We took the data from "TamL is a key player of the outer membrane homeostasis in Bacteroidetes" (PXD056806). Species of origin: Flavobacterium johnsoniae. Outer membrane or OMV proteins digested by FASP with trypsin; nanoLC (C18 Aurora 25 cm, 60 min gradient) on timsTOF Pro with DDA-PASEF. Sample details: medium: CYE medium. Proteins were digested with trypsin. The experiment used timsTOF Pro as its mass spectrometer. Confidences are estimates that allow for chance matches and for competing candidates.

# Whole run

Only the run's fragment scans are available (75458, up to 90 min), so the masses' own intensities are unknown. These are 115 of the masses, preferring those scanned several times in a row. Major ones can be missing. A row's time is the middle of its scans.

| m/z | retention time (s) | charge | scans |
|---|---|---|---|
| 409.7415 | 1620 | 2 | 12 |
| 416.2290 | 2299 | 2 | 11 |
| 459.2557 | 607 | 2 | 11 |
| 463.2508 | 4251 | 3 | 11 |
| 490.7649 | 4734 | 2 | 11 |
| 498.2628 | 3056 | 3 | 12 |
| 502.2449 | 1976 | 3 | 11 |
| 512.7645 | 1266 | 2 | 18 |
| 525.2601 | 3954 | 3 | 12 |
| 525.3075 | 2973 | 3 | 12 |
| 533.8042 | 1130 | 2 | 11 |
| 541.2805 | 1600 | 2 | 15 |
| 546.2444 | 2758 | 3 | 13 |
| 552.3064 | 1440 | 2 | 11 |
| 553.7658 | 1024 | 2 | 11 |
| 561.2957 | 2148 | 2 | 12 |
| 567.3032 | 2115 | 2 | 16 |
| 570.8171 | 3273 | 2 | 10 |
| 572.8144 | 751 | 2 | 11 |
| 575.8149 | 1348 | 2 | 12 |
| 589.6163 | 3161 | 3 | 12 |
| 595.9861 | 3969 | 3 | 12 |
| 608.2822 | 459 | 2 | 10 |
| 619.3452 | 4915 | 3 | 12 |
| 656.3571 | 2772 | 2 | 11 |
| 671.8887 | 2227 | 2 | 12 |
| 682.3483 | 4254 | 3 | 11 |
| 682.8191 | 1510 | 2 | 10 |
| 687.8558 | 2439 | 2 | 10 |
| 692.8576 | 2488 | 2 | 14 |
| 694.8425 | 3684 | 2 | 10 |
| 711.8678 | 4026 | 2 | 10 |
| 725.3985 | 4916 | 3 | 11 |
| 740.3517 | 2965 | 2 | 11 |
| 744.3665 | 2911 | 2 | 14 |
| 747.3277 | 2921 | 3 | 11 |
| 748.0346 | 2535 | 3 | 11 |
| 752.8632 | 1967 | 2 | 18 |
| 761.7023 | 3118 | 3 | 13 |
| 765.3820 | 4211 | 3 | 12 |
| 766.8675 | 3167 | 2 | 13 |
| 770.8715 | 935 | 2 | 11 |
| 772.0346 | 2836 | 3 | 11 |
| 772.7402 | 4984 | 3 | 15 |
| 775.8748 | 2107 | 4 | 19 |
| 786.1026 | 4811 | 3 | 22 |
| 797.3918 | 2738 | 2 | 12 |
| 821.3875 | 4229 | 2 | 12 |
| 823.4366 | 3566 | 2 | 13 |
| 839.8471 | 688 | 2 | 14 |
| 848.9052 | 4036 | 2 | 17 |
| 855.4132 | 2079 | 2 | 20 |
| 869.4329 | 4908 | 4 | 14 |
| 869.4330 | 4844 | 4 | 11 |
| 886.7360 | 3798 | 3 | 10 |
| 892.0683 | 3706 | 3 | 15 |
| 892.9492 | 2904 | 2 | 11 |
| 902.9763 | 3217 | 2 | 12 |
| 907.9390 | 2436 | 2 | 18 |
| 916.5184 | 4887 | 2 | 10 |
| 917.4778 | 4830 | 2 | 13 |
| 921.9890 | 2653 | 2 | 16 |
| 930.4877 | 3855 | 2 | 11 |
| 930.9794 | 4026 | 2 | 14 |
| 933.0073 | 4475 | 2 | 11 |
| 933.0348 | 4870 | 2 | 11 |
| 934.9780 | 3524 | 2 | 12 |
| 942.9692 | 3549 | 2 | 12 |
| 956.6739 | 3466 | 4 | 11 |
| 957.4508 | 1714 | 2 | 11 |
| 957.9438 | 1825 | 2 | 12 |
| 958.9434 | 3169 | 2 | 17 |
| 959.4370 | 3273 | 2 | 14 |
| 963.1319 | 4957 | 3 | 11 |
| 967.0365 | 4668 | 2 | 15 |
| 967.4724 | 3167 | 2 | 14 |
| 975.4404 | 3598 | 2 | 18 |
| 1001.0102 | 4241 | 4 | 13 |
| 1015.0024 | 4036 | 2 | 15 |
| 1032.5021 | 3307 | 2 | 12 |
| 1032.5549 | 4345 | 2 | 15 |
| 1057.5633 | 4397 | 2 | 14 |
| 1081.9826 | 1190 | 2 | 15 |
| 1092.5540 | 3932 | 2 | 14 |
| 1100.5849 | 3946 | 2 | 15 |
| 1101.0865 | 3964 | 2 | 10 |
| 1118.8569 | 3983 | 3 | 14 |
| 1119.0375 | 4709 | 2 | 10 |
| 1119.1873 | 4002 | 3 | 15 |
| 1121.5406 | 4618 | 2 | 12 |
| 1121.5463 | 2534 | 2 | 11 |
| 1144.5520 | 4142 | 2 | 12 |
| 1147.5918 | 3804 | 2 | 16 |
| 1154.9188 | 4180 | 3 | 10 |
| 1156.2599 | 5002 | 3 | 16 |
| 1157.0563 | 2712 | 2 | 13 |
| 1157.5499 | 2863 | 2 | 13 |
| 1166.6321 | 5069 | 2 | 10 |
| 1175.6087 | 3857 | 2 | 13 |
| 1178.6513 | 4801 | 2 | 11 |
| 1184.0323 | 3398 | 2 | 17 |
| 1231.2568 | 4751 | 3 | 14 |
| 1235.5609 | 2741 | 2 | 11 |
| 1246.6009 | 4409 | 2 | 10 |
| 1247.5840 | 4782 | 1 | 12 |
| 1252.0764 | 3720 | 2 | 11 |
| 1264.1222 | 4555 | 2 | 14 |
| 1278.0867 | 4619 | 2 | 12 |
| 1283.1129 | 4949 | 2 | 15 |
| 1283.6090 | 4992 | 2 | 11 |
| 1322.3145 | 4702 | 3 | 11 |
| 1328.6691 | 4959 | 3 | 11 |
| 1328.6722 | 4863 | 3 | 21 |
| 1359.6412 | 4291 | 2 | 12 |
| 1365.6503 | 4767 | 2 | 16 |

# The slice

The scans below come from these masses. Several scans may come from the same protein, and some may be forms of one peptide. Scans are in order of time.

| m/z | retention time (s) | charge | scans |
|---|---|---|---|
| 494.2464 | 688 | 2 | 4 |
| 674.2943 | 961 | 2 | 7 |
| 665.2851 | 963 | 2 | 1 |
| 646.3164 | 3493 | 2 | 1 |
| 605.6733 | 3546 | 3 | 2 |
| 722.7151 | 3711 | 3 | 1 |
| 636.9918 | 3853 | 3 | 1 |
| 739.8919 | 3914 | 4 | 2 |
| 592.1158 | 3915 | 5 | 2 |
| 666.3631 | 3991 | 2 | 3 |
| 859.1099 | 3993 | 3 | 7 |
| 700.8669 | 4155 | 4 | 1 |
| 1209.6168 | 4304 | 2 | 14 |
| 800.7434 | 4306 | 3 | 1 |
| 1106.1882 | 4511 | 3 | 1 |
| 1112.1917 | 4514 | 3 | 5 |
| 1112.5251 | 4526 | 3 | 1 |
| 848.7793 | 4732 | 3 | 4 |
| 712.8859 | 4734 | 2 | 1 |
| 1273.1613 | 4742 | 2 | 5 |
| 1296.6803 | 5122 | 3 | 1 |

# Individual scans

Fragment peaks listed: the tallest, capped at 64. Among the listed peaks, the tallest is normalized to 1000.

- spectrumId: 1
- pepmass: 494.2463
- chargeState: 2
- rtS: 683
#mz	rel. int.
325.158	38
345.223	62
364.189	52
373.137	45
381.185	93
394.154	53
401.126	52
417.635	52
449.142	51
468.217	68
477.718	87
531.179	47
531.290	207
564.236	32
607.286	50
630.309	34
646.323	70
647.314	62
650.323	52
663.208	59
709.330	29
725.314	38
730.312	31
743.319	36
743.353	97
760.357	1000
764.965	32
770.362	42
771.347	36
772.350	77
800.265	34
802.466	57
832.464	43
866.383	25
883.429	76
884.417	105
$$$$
Call: NINDGEAVR (99%)
From: SusC-like TonB-dependent receptor (Fjoh_0403, A5FMY7)
Fragment assignments:
  345.223 y3
  531.290 y5
  646.323 y6
  760.357 y7
  743.319 y7-17
  373.137 int(DGEA)

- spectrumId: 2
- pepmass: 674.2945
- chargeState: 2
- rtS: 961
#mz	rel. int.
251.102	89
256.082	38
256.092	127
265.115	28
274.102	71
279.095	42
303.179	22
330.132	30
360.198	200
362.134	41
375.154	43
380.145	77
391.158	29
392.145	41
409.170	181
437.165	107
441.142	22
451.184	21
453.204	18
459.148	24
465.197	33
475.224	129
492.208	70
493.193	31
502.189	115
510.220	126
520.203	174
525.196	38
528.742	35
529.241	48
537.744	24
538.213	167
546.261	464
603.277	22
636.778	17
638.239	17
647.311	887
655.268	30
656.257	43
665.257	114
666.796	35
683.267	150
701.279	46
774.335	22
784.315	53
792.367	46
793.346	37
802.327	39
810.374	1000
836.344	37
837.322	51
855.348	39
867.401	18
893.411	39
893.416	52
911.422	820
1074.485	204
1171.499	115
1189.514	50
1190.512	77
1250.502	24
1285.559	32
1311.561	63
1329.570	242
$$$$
Call: GTDYTYTADGQR (99%)
From: SusC-like TonB-dependent receptor (Fjoh_0403, A5FMY7)
Fragment assignments:
  303.179 y2
  360.198 y3
  475.224 y4
  546.261 y5
  647.311 y6
  810.374 y7
  911.422 y8
  1074.485 y9
  537.744 y9^2+
  1189.514 y10
  274.102 b3
  437.165 b4
  538.213 b5
  701.279 b6
  802.327 b7
  529.241 y5-17
  792.367 y7-18
  793.346 y7-17
  893.411 y8-18
  528.742 y9-18^2+
  1171.499 y10-18
  636.778 y11-18^2+
  256.092 b3-18
  520.203 b5-18
  683.267 b6-18
  784.315 b7-18
  855.348 b8-18
  409.170 a4
  510.220 a5
  774.335 a7
  251.102 int(DY-28)
  279.095 int(DY)
  362.134 int(TDY-18)
  380.145 int(TDY)
  451.184 int(YTAD)

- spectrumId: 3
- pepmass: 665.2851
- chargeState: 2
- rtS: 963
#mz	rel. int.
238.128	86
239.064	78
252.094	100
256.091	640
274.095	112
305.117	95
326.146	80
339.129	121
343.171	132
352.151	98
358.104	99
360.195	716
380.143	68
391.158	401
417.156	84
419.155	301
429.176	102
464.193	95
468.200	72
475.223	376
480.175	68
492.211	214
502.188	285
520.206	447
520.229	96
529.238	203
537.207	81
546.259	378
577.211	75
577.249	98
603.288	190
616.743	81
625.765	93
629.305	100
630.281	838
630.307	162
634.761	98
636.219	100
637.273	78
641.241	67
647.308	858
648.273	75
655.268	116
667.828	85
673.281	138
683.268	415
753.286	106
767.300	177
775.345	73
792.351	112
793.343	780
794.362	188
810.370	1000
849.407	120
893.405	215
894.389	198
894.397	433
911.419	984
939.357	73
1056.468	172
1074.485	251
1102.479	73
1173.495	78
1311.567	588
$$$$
Relative to scan 2, this peptide measures about 18.02 Da lighter. Shared peaks include that scan's y3, y4, y5, y6, y7, y8 and y9. Shifted by that mass: scan 2's b3 to 256.091, b4 to 419.155, b5 to 520.206, b6 to 683.268.
Call: GT[-18.0106]DYTYTADGQR (65%); else GTD[-18.0106]YTYTADGQR (20%)
The site of the modification is ambiguous.
From: SusC-like TonB-dependent receptor (Fjoh_0403, A5FMY7)
Fragment assignments for the leading candidate:
  360.195 y3
  475.223 y4
  546.259 y5
  647.308 y6
  810.370 y7
  911.419 y8
  1074.485 y9
  256.091 b3
  419.155 b4
  520.206 b5
  683.268 b6
  343.171 y3-17
  529.238 y5-17
  629.305 y6-18
  630.281 y6-17
  792.351 y7-18
  793.343 y7-17
  893.405 y8-18
  894.397 y8-17
  1056.468 y9-18
  502.188 b5-18
  391.158 a4
  655.268 a6
  380.143 int(DYT)

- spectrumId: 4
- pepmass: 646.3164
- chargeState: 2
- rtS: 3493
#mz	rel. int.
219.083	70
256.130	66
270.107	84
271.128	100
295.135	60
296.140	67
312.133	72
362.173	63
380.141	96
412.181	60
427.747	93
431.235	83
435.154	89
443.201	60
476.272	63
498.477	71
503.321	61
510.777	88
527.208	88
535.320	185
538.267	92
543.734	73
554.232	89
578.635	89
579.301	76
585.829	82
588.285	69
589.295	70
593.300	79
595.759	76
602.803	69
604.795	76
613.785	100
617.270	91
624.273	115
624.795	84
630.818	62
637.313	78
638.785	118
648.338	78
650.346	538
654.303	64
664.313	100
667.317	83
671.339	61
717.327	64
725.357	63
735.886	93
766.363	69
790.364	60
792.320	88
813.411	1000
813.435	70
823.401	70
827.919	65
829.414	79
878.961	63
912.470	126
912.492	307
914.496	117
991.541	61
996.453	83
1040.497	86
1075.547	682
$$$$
Call: SQ[+0.9840]YVYDAGFIK (90%)
From: SusC-like TonB-dependent receptor (Fjoh_0403, A5FMY7)
Fragment assignments:
  535.320 y5
  650.346 y6
  813.411 y7
  912.492 y8
  1075.547 y9
  538.267 y9^2+
  602.803 y10^2+
  380.141 b3
  624.273 b5-18
  637.313 precursor-18^2+

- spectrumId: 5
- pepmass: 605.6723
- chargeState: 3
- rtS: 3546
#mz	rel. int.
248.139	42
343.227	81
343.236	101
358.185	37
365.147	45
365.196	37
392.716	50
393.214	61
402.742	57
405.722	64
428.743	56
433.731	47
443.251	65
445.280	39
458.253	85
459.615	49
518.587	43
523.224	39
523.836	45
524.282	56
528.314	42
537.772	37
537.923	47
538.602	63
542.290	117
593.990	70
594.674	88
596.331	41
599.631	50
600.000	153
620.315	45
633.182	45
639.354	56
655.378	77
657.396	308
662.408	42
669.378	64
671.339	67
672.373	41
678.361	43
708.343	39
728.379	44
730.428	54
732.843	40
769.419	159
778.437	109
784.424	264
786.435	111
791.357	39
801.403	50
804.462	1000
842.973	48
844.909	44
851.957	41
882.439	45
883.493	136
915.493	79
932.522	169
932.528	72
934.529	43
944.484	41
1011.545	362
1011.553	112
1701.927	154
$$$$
Call: IENKGIEVQFNVTPVK (99%)
From: SusC-like TonB-dependent receptor (Fjoh_0403, A5FMY7)
Fragment assignments:
  343.236 y3
  657.396 y6
  804.462 y7
  402.742 y7^2+
  932.522 y8
  1701.927 y15
  542.290 b5
  655.378 b6
  784.424 b7
  392.716 b7^2+
  883.493 b8
  1011.545 b9
  915.493 y8-17
  458.253 y8-17^2+
  778.437 y14-17^2+
  524.282 b5-18
  433.731 b8-17^2+
  728.379 b13-17^2+
  600.000 precursor-17^3+

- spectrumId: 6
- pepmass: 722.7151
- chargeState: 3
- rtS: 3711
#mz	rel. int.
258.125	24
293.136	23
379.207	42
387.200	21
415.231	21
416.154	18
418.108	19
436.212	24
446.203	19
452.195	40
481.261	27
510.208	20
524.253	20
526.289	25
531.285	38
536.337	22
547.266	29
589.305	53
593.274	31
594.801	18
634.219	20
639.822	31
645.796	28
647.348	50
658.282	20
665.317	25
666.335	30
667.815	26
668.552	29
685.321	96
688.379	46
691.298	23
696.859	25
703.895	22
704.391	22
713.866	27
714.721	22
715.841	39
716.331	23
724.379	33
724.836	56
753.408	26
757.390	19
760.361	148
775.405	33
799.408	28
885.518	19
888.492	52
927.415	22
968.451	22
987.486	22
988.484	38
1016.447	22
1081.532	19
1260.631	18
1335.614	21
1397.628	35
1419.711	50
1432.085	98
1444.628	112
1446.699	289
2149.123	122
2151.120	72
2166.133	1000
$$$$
Call: RIGFDVSLYKNINDGEAVR (99%)
From: SusC-like TonB-dependent receptor (Fjoh_0403, A5FMY7)
Fragment assignments:
  531.285 y5
  760.361 y7
  987.486 y9
  639.822 y11^2+
  589.305 b5
  688.379 b6
  775.405 b7
  888.492 b8
  526.289 b9^2+
  647.348 b11^2+
  703.895 b12^2+
  1260.631 y11-18
  757.390 b7-18
  379.207 b7-18^2+
  2166.133 precursor
  704.391 b12^2+ iso1

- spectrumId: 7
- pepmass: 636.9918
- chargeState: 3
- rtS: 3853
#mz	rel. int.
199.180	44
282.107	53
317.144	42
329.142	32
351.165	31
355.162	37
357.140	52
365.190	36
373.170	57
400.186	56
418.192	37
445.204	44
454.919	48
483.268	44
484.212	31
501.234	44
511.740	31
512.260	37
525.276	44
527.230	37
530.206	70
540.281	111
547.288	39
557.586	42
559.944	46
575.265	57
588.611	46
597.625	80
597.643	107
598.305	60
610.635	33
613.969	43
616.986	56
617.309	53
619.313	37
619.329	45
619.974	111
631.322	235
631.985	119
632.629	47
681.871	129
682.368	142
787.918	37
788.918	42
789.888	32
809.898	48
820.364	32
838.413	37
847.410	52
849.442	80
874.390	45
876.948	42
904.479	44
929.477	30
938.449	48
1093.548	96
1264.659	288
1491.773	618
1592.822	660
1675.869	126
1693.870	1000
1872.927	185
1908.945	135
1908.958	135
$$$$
Call: TNTTEVGLEMQFLNRR (90%)
From: SusC-like TonB-dependent receptor (Fjoh_0403, A5FMY7)
Fragment assignments:
  1093.548 y8
  547.288 y8^2+
  681.871 y11^2+
  1491.773 y12
  1592.822 y13
  1693.870 y14
  317.144 b3
  418.192 b4
  787.918 y13-18^2+
  1675.869 y14-18
  400.186 b4-18
  530.206 b5-17
  631.322 precursor-17^3+
  1908.958 precursor
  682.368 y11^2+ iso1

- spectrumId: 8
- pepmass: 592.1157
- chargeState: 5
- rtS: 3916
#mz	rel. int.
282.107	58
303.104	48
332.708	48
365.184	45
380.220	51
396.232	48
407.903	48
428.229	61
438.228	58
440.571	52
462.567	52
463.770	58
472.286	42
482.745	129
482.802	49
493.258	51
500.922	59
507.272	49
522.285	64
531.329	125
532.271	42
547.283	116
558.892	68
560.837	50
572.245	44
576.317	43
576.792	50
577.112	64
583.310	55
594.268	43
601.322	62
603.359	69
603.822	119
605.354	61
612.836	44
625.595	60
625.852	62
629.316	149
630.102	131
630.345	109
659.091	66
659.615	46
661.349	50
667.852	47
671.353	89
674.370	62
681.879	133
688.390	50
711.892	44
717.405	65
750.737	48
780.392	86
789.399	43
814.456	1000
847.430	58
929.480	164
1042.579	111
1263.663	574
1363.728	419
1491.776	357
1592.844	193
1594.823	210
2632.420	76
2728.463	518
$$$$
Relative to scan 7, this peptide measures about 1047.59 Da heavier. Shared peaks include scan 7's y8^2+, y11^2+, y12 and y13.
Call: NNPDLRPIKTNTTEVGLEMQFLNRR (90%)
From: SusC-like TonB-dependent receptor (Fjoh_0403, A5FMY7)
Fragment assignments:
  547.283 y8^2+
  365.184 y8^3+
  603.822 y9^2+
  681.879 y11^2+
  1491.776 y12
  1592.844 y13
  2728.463 y23
  1263.663 b11
  1594.823 b14
  532.271 b14^3+
  847.430 b15^2+
  428.229 y3-17
  688.390 y5-17
  789.399 b7-18

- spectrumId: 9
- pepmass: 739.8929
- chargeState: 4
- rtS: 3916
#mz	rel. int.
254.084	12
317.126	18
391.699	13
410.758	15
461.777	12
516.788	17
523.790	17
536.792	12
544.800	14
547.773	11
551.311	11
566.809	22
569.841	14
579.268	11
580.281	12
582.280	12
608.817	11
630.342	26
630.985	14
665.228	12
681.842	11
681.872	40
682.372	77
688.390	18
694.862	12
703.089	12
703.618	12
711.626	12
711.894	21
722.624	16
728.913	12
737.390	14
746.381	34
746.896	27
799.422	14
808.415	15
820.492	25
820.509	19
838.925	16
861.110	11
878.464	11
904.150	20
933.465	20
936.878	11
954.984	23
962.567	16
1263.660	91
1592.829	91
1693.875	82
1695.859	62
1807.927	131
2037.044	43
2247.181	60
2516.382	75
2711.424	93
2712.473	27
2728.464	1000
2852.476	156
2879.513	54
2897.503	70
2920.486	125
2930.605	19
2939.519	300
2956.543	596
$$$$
Same neutral mass as scan 8, at another charge and at about the same time. Shared peaks include that scan's b11, y11^2+, y13 and y23.
Call: NNPDLRPIKTNTTEVGLEMQFLNRR (90%)
From: SusC-like TonB-dependent receptor (Fjoh_0403, A5FMY7)
Fragment assignments:
  681.872 y11^2+
  746.381 y12^2+
  1592.829 y13
  1807.927 y15
  954.984 y16^2+
  2037.044 y17
  2247.181 y19
  2516.382 y21
  2728.464 y23
  1263.660 b11
  1693.875 b15
  688.390 y5-17
  737.390 y12-18^2+
  2711.424 y23-17
  566.809 b10-17^2+
  838.925 b15-17^2+
  2956.543 precursor

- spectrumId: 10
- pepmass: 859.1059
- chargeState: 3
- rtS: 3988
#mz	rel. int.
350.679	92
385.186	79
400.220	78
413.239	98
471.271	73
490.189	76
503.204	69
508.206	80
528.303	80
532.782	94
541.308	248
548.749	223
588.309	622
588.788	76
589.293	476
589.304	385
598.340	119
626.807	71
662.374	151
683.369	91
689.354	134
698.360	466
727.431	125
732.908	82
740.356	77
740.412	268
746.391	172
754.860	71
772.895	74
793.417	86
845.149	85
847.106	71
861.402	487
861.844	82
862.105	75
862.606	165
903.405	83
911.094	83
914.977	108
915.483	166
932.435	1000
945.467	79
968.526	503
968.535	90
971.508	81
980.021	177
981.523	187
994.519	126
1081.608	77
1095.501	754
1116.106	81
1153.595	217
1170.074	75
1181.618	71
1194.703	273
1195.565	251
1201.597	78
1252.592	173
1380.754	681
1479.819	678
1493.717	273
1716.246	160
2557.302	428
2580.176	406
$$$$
Call: RNTLVNGGGVILEGVYADGTPNTTR at M+1 (85%)
From: SusC-like TonB-dependent receptor (Fjoh_0403, A5FMY7)
Fragment assignments:
  588.309 y5
  689.354 y6
  861.402 y8
  932.435 y9
  1095.501 y10
  1493.717 y14
  968.526 b10
  1081.608 b11
  541.308 b11^2+
  1194.703 b12
  662.374 b13^2+
  1380.754 b14
  1479.819 b15
  740.412 b15^2+
  914.977 b18^2+
  588.788 y11-18^2+
  413.239 int(ILEG)
  589.293 y11-18^2+ iso1
  915.483 b18^2+ iso1

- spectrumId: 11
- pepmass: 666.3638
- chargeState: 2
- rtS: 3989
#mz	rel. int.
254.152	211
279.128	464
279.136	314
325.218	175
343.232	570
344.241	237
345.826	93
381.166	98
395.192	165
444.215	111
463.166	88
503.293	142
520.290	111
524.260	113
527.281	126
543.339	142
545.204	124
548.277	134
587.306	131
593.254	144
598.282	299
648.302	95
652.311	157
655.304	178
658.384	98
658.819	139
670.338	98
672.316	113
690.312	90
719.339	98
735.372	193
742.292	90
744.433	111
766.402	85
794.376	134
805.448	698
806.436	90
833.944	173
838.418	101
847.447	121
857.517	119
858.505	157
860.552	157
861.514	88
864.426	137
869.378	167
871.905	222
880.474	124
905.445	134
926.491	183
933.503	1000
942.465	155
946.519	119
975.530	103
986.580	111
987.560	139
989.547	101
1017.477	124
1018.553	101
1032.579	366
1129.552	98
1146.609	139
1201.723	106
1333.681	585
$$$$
Call: GIEVQFN[+0.9840]VTPVK (75%)
From: SusC-like TonB-dependent receptor (Fjoh_0403, A5FMY7), if the peptide is right
Fragment assignments:
  343.232 y3
  658.384 y6
  805.448 y7
  933.503 y8
  1032.579 y9
  527.281 b5

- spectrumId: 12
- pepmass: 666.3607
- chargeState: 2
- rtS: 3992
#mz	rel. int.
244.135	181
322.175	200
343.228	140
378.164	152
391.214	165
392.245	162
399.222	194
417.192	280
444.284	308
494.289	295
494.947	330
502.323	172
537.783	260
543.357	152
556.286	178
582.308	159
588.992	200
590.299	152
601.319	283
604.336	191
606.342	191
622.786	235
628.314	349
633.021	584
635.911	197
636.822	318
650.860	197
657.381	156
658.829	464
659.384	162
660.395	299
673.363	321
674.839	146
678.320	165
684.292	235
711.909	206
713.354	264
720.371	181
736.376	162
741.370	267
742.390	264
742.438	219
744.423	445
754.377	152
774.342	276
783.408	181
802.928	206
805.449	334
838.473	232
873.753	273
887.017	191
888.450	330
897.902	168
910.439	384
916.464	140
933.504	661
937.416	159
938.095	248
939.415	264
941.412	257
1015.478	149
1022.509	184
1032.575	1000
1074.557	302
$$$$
Call: GIEVQFN[+0.9840]VTPVK (90%); else GIEVQ[+0.9840]FNVTPVK (5%)
The site of the modification is ambiguous.
From: SusC-like TonB-dependent receptor (Fjoh_0403, A5FMY7)
Fragment assignments for the leading candidate:
  444.284 y4
  543.357 y5
  805.449 y7
  933.504 y8
  1032.575 y9
  399.222 b4
  888.450 b8

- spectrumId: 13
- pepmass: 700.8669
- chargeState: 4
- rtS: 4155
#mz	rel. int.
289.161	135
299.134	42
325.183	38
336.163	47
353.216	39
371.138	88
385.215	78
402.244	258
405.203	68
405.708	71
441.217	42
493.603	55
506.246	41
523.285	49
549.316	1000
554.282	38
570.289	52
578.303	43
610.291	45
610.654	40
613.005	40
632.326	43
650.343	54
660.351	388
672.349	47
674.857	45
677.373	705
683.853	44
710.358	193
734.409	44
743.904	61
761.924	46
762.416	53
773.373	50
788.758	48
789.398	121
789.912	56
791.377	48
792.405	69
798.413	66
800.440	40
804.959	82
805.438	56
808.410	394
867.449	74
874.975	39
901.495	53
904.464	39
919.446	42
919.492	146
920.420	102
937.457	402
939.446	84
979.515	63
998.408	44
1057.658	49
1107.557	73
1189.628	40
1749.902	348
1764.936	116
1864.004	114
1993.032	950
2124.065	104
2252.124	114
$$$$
Call: NNPDLRPIKTNTTEVGLEMQFLNR (90%)
From: SusC-like TonB-dependent receptor (Fjoh_0403, A5FMY7)
Fragment assignments:
  289.161 y2
  402.244 y3
  549.316 y4
  677.373 y5
  808.410 y6
  937.457 y7
  1107.557 y9
  554.282 y9^2+
  672.349 y23^4+
  710.358 b6
  1864.004 b17
  1993.032 b18
  2124.065 b19
  2252.124 b20
  385.215 y3-17
  660.351 y5-17
  791.377 y6-17
  919.446 y7-18
  920.420 y7-17
  789.398 b7-18
  867.449 b16-17^2+

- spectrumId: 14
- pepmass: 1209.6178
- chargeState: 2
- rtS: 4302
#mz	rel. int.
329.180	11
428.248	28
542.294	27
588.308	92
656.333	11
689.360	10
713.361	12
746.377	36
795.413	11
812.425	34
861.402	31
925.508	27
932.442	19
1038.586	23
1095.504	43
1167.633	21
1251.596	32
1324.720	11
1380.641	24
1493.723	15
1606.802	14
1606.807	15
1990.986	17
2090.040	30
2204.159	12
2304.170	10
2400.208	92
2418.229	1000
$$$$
Call: NTLVNGGGVILEGVYADGTPNTTR (99%)
From: SusC-like TonB-dependent receptor (Fjoh_0403, A5FMY7)
Fragment assignments:
  588.308 y5
  689.360 y6
  746.377 y7
  861.402 y8
  932.442 y9
  1095.504 y10
  1251.596 y12
  1380.641 y13
  1493.723 y14
  1606.807 y15
  1990.986 y20
  2090.040 y21
  2304.170 y23
  329.180 b3
  428.248 b4
  542.294 b5
  656.333 b7
  713.361 b8
  812.425 b9
  925.508 b10
  1038.586 b11
  1167.633 b12
  2418.229 precursor

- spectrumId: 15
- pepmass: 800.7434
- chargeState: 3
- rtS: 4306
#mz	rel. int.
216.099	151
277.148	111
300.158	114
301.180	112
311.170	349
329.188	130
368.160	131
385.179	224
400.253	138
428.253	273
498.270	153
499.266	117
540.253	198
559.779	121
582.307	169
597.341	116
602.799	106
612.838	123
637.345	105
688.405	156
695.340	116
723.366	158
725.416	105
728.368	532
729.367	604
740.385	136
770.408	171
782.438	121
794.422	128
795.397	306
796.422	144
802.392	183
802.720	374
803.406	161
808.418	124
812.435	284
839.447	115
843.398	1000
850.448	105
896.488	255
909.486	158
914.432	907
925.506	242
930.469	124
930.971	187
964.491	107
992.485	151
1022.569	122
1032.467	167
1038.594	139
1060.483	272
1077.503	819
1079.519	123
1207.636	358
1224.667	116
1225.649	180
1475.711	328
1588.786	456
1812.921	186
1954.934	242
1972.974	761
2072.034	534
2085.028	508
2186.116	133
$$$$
Call: NTLVNGGGVILEGVYADGTPNT[-18.0106]TR (30%); else NTLVNGGGVILEGVYADGTPNTT[-18.0106]R (30%); else NTLVNGGGVILEGVYADGT[-18.0106]PNTTR (25%)
The site of the modification is ambiguous.
From: SusC-like TonB-dependent receptor (Fjoh_0403, A5FMY7)
Fragment assignments for the leading candidate:
  728.368 y7
  843.398 y8
  914.432 y9
  1077.503 y10
  1475.711 y14
  1588.786 y15
  1972.974 y20
  2072.034 y21
  216.099 b2
  329.188 b3
  428.253 b4
  812.435 b9
  925.506 b10
  1038.594 b11
  1224.667 b13
  1060.483 y10-17
  729.367 y14-18^2+
  1954.934 y20-18
  311.170 b3-18
  695.340 b8-18
  794.422 b9-18
  795.397 b9-17
  1207.636 b13-17
  1812.921 b19-18
  400.253 a4
  300.158 int(LEG)

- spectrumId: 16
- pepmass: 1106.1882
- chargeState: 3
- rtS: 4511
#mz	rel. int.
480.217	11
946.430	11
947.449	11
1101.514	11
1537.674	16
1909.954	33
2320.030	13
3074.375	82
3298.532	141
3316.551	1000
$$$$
Call: HGGDIFSTDQWYGVGTGLT[-18.0106]NETAGNNDLGIPK (10%); else HGGDIFSTDQWYGVGTGLTNET[-18.0106]AGNNDLGIPK (10%); else HGGDIFSTDQWYGVGTGLTNETAGNND[-18.0106]LGIPK (5%)
The site of the modification is ambiguous.
From: SusC-like TonB-dependent receptor (Fjoh_0403, A5FMY7), if the peptide is right
Fragment assignments for the leading candidate:
  1909.954 y20
  480.217 b5
  946.430 b18^2+
  3316.551 precursor

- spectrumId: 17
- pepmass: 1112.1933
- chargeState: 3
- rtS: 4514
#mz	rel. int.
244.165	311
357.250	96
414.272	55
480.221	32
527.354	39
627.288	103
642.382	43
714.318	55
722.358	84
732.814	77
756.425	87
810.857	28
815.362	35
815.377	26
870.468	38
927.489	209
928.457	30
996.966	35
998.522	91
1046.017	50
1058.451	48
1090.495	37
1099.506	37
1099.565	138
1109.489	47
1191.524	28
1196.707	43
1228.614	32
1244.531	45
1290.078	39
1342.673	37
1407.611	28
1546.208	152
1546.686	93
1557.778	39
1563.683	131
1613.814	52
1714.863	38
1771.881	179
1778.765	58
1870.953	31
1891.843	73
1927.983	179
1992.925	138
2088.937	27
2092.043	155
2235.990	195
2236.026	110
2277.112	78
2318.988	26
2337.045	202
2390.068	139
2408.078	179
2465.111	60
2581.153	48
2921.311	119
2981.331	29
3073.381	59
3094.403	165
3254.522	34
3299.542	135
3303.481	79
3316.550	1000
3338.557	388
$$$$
Call: HGGDIFSTDQWYGVGTGLTNETAGNNDLGIPK (99%)
From: SusC-like TonB-dependent receptor (Fjoh_0403, A5FMY7)
Fragment assignments:
  244.165 y2
  357.250 y3
  414.272 y4
  527.354 y5
  642.382 y6
  756.425 y7
  870.468 y8
  927.489 y9
  998.522 y10
  1099.565 y11
  1228.614 y12
  1342.673 y13
  722.358 y14^2+
  1613.814 y16
  1714.863 y17
  1771.881 y18
  1870.953 y19
  1927.983 y20
  1046.017 y21^2+
  2277.112 y22
  480.221 b5
  627.288 b6
  714.318 b7
  815.362 b8
  1058.451 b10
  1244.531 b11
  1407.611 b12
  732.814 b13^2+
  1563.683 b14
  810.857 b15^2+
  1778.765 b17
  1891.843 b18
  1992.925 b19
  996.966 b19^2+
  2235.990 b21
  2337.045 b22
  2408.078 b23
  2465.111 b24
  1290.078 b25^2+
  2921.311 b28
  1546.208 b30^2+
  2088.937 b20-18
  1109.489 b21-18^2+
  2390.068 b23-18
  3073.381 b30-18

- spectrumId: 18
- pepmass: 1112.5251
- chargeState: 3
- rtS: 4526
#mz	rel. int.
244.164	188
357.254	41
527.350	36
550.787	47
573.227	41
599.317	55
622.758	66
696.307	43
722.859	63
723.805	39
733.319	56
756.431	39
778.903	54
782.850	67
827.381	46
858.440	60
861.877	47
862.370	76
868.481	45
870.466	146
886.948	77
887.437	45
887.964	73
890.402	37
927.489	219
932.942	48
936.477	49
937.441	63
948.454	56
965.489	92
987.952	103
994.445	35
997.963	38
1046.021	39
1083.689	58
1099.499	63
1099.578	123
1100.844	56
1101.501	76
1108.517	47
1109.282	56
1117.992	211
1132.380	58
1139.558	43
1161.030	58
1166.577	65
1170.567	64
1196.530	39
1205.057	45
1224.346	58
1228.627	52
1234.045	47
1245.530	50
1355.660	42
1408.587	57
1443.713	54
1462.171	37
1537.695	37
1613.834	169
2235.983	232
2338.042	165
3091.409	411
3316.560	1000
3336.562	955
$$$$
Relative to scan 17, this peptide measures about 1.00 Da heavier. Recurring here: that scan's y5, y7, y8, y9, y11, y12, y16 and y21^2+. Moved by the same mass, divided by the ion's charge: that scan's b11 to 1245.530, b12 to 1408.587, b13^2+ to 733.319, b22 to 2338.042.
Call: HGGDIFSTDQ[+0.9840]WYGVGTGLTNETAGNNDLGIPK (90%)
From: SusC-like TonB-dependent receptor (Fjoh_0403, A5FMY7)
Fragment assignments:
  244.164 y2
  357.254 y3
  527.350 y5
  756.431 y7
  870.466 y8
  927.489 y9
  1099.578 y11
  1228.627 y12
  1443.713 y14
  778.903 y15^2+
  1613.834 y16
  1046.021 y21^2+
  1245.530 b11
  1408.587 b12
  733.319 b13^2+
  782.850 b14^2+
  861.877 b16^2+
  890.402 b17^2+
  2338.042 b22
  1205.057 b23^2+
  696.307 b7-18
  1161.030 b22-17^2+
  1196.530 b23-17^2+
  1537.695 b30-18^2+

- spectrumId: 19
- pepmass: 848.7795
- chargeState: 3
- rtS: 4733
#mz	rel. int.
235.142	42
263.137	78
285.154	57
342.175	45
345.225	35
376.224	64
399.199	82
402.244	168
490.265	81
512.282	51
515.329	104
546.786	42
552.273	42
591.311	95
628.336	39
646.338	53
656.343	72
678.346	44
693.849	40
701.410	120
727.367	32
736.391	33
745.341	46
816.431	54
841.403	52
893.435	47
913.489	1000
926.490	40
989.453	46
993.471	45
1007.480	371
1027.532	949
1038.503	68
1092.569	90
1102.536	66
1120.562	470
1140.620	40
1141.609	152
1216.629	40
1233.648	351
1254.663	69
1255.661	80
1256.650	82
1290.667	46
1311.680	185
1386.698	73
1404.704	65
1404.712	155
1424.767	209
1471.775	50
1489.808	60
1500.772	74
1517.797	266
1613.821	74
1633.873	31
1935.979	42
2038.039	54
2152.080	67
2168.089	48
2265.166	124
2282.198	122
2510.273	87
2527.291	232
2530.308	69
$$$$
Call: YVINTSTNNIIGNINPDWIGGIR (99%)
From: SusC-like TonB-dependent receptor (Fjoh_0403, A5FMY7)
Fragment assignments:
  345.225 y3
  402.244 y4
  515.329 y5
  701.410 y6
  816.431 y7
  913.489 y8
  1027.532 y9
  1140.620 y10
  1254.663 y11
  1311.680 y12
  656.343 y12^2+
  1424.767 y13
  2282.198 y21
  1141.609 y21^2+
  263.137 b2
  376.224 b3
  490.265 b4
  591.311 b5
  678.346 b6
  893.435 b8
  1007.480 b9
  1120.562 b10
  1233.648 b11
  1290.667 b12
  1404.712 b13
  1517.797 b14
  1633.873 y15-18
  2038.039 y19-17
  2152.080 y20-17
  2265.166 y21-17
  1216.629 b11-17
  1386.698 b13-18
  1500.772 b14-17
  1613.821 b15-18
  235.142 a2
  1092.569 a10
  1489.808 a14
  285.154 int(IGN)
  342.175 int(NNI)
  399.199 int(GNIN)
  1255.661 y11 iso1

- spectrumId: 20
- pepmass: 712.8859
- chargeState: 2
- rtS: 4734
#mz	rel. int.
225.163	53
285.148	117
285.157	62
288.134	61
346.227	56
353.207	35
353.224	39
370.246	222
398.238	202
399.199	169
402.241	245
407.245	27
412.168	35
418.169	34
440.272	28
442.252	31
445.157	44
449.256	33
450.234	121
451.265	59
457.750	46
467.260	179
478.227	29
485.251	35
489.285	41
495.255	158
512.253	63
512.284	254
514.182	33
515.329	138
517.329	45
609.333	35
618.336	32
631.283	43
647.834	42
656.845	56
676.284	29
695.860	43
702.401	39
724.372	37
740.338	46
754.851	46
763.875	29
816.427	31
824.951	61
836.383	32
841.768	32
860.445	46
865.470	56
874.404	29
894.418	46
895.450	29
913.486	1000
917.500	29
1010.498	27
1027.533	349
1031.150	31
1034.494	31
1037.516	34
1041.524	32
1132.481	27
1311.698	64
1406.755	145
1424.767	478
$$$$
Relative to scan 19, the neutral mass is about 1119.56 Da lighter. Shared peaks include scan 19's y4, y5, y7, y8, y9 and y12. Shifted by that mass: scan 19's b13 to 285.157 (b3 here), b14 to 398.238 (b4 here).
Call: IGNINPDWIGGIR (99%)
From: SusC-like TonB-dependent receptor (Fjoh_0403, A5FMY7)
Fragment assignments:
  402.241 y4
  515.329 y5
  816.427 y7
  913.486 y8
  1027.533 y9
  1311.698 y12
  285.157 b3
  398.238 b4
  512.284 b5
  609.333 b6
  724.372 b7
  1010.498 y9-17
  647.834 y12-17^2+
  495.255 b5-17
  370.246 a4
  1424.767 precursor
  399.199 int(GNIN)
  512.253 int(PDWI)

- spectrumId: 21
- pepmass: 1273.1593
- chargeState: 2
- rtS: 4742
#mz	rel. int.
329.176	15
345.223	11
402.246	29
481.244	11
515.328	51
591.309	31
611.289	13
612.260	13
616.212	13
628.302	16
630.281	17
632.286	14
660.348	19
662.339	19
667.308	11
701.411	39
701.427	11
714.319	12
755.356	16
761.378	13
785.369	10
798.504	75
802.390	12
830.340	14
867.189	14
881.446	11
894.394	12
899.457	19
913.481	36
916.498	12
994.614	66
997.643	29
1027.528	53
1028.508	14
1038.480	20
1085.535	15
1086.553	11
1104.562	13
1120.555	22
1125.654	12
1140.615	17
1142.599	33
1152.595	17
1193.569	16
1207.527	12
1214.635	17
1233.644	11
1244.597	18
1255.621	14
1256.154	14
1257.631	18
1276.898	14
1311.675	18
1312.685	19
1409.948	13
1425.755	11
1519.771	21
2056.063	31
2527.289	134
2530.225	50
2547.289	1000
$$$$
Compared with scan 19, the neutral mass is about 0.99 Da heavier. Recurring here: that scan's b11, y3, y4, y5, y6, y8, y9 and y10. Shifted by that mass: scan 19's y12 to 1312.685, y13 to 1425.755.
Call: YVINTSTNNIIGN[+0.9840]INPDWIGGIR (90%); else YVINTSTNNIIGNINPDWIGGIR at M+1 (5%)
Deamidation and a 13C precursor both add about 1 Da.
From: SusC-like TonB-dependent receptor (Fjoh_0403, A5FMY7)
Fragment assignments for the leading candidate:
  345.223 y3
  402.246 y4
  515.328 y5
  701.411 y6
  913.481 y8
  1027.528 y9
  1140.615 y10
  1255.621 y11
  1312.685 y12
  1425.755 y13
  2056.063 y19
  1028.508 y19^2+
  1085.535 y20^2+
  591.309 b5
  1120.555 b10
  1233.644 b11
  660.348 b6-18
  761.378 b7-18

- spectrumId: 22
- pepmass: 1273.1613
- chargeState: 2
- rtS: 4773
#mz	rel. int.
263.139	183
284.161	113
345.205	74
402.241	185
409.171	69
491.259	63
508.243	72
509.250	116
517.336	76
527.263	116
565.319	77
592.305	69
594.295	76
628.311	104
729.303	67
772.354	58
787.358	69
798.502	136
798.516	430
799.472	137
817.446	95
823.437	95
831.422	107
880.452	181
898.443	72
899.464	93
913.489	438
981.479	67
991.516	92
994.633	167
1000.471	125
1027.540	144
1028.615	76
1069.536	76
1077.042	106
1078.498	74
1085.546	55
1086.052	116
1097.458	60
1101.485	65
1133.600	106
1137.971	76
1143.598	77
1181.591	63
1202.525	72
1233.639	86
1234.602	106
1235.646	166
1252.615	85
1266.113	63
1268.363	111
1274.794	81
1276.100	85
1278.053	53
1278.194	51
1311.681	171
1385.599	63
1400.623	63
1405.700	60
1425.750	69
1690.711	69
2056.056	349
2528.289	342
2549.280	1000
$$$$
Call: YVIN[+0.9840]TSTNNIIGNINPDWIGGIR (50%); else YVINTSTN[+0.9840]NIIGNINPDWIGGIR (15%); else YVINTSTNN[+0.9840]IIGNINPDWIGGIR (10%)
The site of the modification is ambiguous.
From: SusC-like TonB-dependent receptor (Fjoh_0403, A5FMY7), if the peptide is right
Fragment assignments for the leading candidate:
  402.241 y4
  913.489 y8
  1027.540 y9
  1311.681 y12
  1085.546 y20^2+
  263.139 b2
  491.259 b4
  592.305 b5
  1405.700 b13
  817.446 y15-18^2+
  1077.042 y20-17^2+
  1086.052 y20^2+ iso1

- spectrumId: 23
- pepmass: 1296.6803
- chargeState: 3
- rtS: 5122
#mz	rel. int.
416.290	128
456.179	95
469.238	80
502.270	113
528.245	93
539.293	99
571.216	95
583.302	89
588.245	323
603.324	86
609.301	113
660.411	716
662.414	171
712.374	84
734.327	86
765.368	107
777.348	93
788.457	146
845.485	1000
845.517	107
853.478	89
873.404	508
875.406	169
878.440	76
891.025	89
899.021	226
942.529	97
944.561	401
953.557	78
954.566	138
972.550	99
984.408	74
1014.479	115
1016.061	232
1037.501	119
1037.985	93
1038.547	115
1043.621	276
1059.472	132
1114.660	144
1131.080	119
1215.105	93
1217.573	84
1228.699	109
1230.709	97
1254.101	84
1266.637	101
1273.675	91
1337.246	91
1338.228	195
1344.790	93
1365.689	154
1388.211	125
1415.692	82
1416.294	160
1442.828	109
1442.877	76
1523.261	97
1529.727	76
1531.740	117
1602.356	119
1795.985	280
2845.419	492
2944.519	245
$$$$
Call: NENMVTALADGVSNLQISSFPGTVTLNAVVGQPFGVLK (90%)
From: SusC-like TonB-dependent receptor (Fjoh_0403, A5FMY7)
Fragment assignments:
  416.290 y4
  660.411 y6
  788.457 y7
  845.485 y8
  944.561 y9
  1043.621 y10
  1114.660 y11
  1228.699 y12
  1442.828 y14
  899.021 y18^2+
  972.550 y19^2+
  1016.061 y20^2+
  1337.246 y26^2+
  588.245 b5
  873.404 b8
  1059.472 b10
  1529.727 b15
  2845.419 b28
  2944.519 b29
  571.216 b5-17

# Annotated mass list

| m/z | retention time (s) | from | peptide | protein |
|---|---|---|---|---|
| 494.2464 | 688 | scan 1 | NINDGEAVR | SusC-like TonB-dependent receptor (A5FMY7) |
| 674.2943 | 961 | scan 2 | GTDYTYTADGQR | SusC-like TonB-dependent receptor (A5FMY7) |
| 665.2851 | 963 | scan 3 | GT[-18.0106]DYTYTADGQR (site uncertain) | SusC-like TonB-dependent receptor (A5FMY7) |
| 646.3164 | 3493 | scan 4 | SQ[+0.9840]YVYDAGFIK | SusC-like TonB-dependent receptor (A5FMY7) |
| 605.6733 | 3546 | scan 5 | IENKGIEVQFNVTPVK | SusC-like TonB-dependent receptor (A5FMY7) |
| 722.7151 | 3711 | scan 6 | RIGFDVSLYKNINDGEAVR | SusC-like TonB-dependent receptor (A5FMY7) |
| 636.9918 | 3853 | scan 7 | TNTTEVGLEMQFLNRR | SusC-like TonB-dependent receptor (A5FMY7) |
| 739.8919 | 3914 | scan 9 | NNPDLRPIKTNTTEVGLEMQFLNRR | SusC-like TonB-dependent receptor (A5FMY7) |
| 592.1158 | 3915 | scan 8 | NNPDLRPIKTNTTEVGLEMQFLNRR | SusC-like TonB-dependent receptor (A5FMY7) |
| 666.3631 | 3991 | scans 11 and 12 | GIEVQFN[+0.9840]VTPVK (site uncertain) | SusC-like TonB-dependent receptor (A5FMY7) |
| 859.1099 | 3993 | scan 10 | RNTLVNGGGVILEGVYADGTPNTTR at M+1 | SusC-like TonB-dependent receptor (A5FMY7) |
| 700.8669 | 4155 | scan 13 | NNPDLRPIKTNTTEVGLEMQFLNR | SusC-like TonB-dependent receptor (A5FMY7) |
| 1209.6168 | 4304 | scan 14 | NTLVNGGGVILEGVYADGTPNTTR | SusC-like TonB-dependent receptor (A5FMY7) |
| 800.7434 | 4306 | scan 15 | NTLVNGGGVILEGVYADGTPNT[-18.0106]TR (site uncertain) | SusC-like TonB-dependent receptor (A5FMY7) |
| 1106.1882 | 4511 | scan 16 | HGGDIFSTDQWYGVGTGLT[-18.0106]NETAGNNDLGIPK (only a guess) | SusC-like TonB-dependent receptor (A5FMY7), if the peptide is right |
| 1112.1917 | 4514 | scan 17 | HGGDIFSTDQWYGVGTGLTNETAGNNDLGIPK | SusC-like TonB-dependent receptor (A5FMY7) |
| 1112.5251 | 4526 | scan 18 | HGGDIFSTDQ[+0.9840]WYGVGTGLTNETAGNNDLGIPK | SusC-like TonB-dependent receptor (A5FMY7) |
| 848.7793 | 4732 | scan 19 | YVINTSTNNIIGNINPDWIGGIR | SusC-like TonB-dependent receptor (A5FMY7) |
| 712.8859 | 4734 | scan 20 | IGNINPDWIGGIR | SusC-like TonB-dependent receptor (A5FMY7) |
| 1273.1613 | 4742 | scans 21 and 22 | YVINTSTNNIIGN[+0.9840]INPDWIGGIR | SusC-like TonB-dependent receptor (A5FMY7) |
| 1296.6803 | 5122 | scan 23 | NENMVTALADGVSNLQISSFPGTVTLNAVVGQPFGVLK | SusC-like TonB-dependent receptor (A5FMY7) |

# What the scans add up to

- Scans 1, 2, 3, 4, 5, 6, 7, 8, 9, 10, 12, 13, 14, 15, 17, 18, 19, 20, 21 and 23: 15 peptides of SusC-like TonB-dependent receptor (Fjoh_0403, A5FMY7). These scans cover residues 733-775, 794-809, 824-873, 882-904, 922-978 and 997-1007 of its 1083 residues. Scans 11, 16 and 22 may belong here too.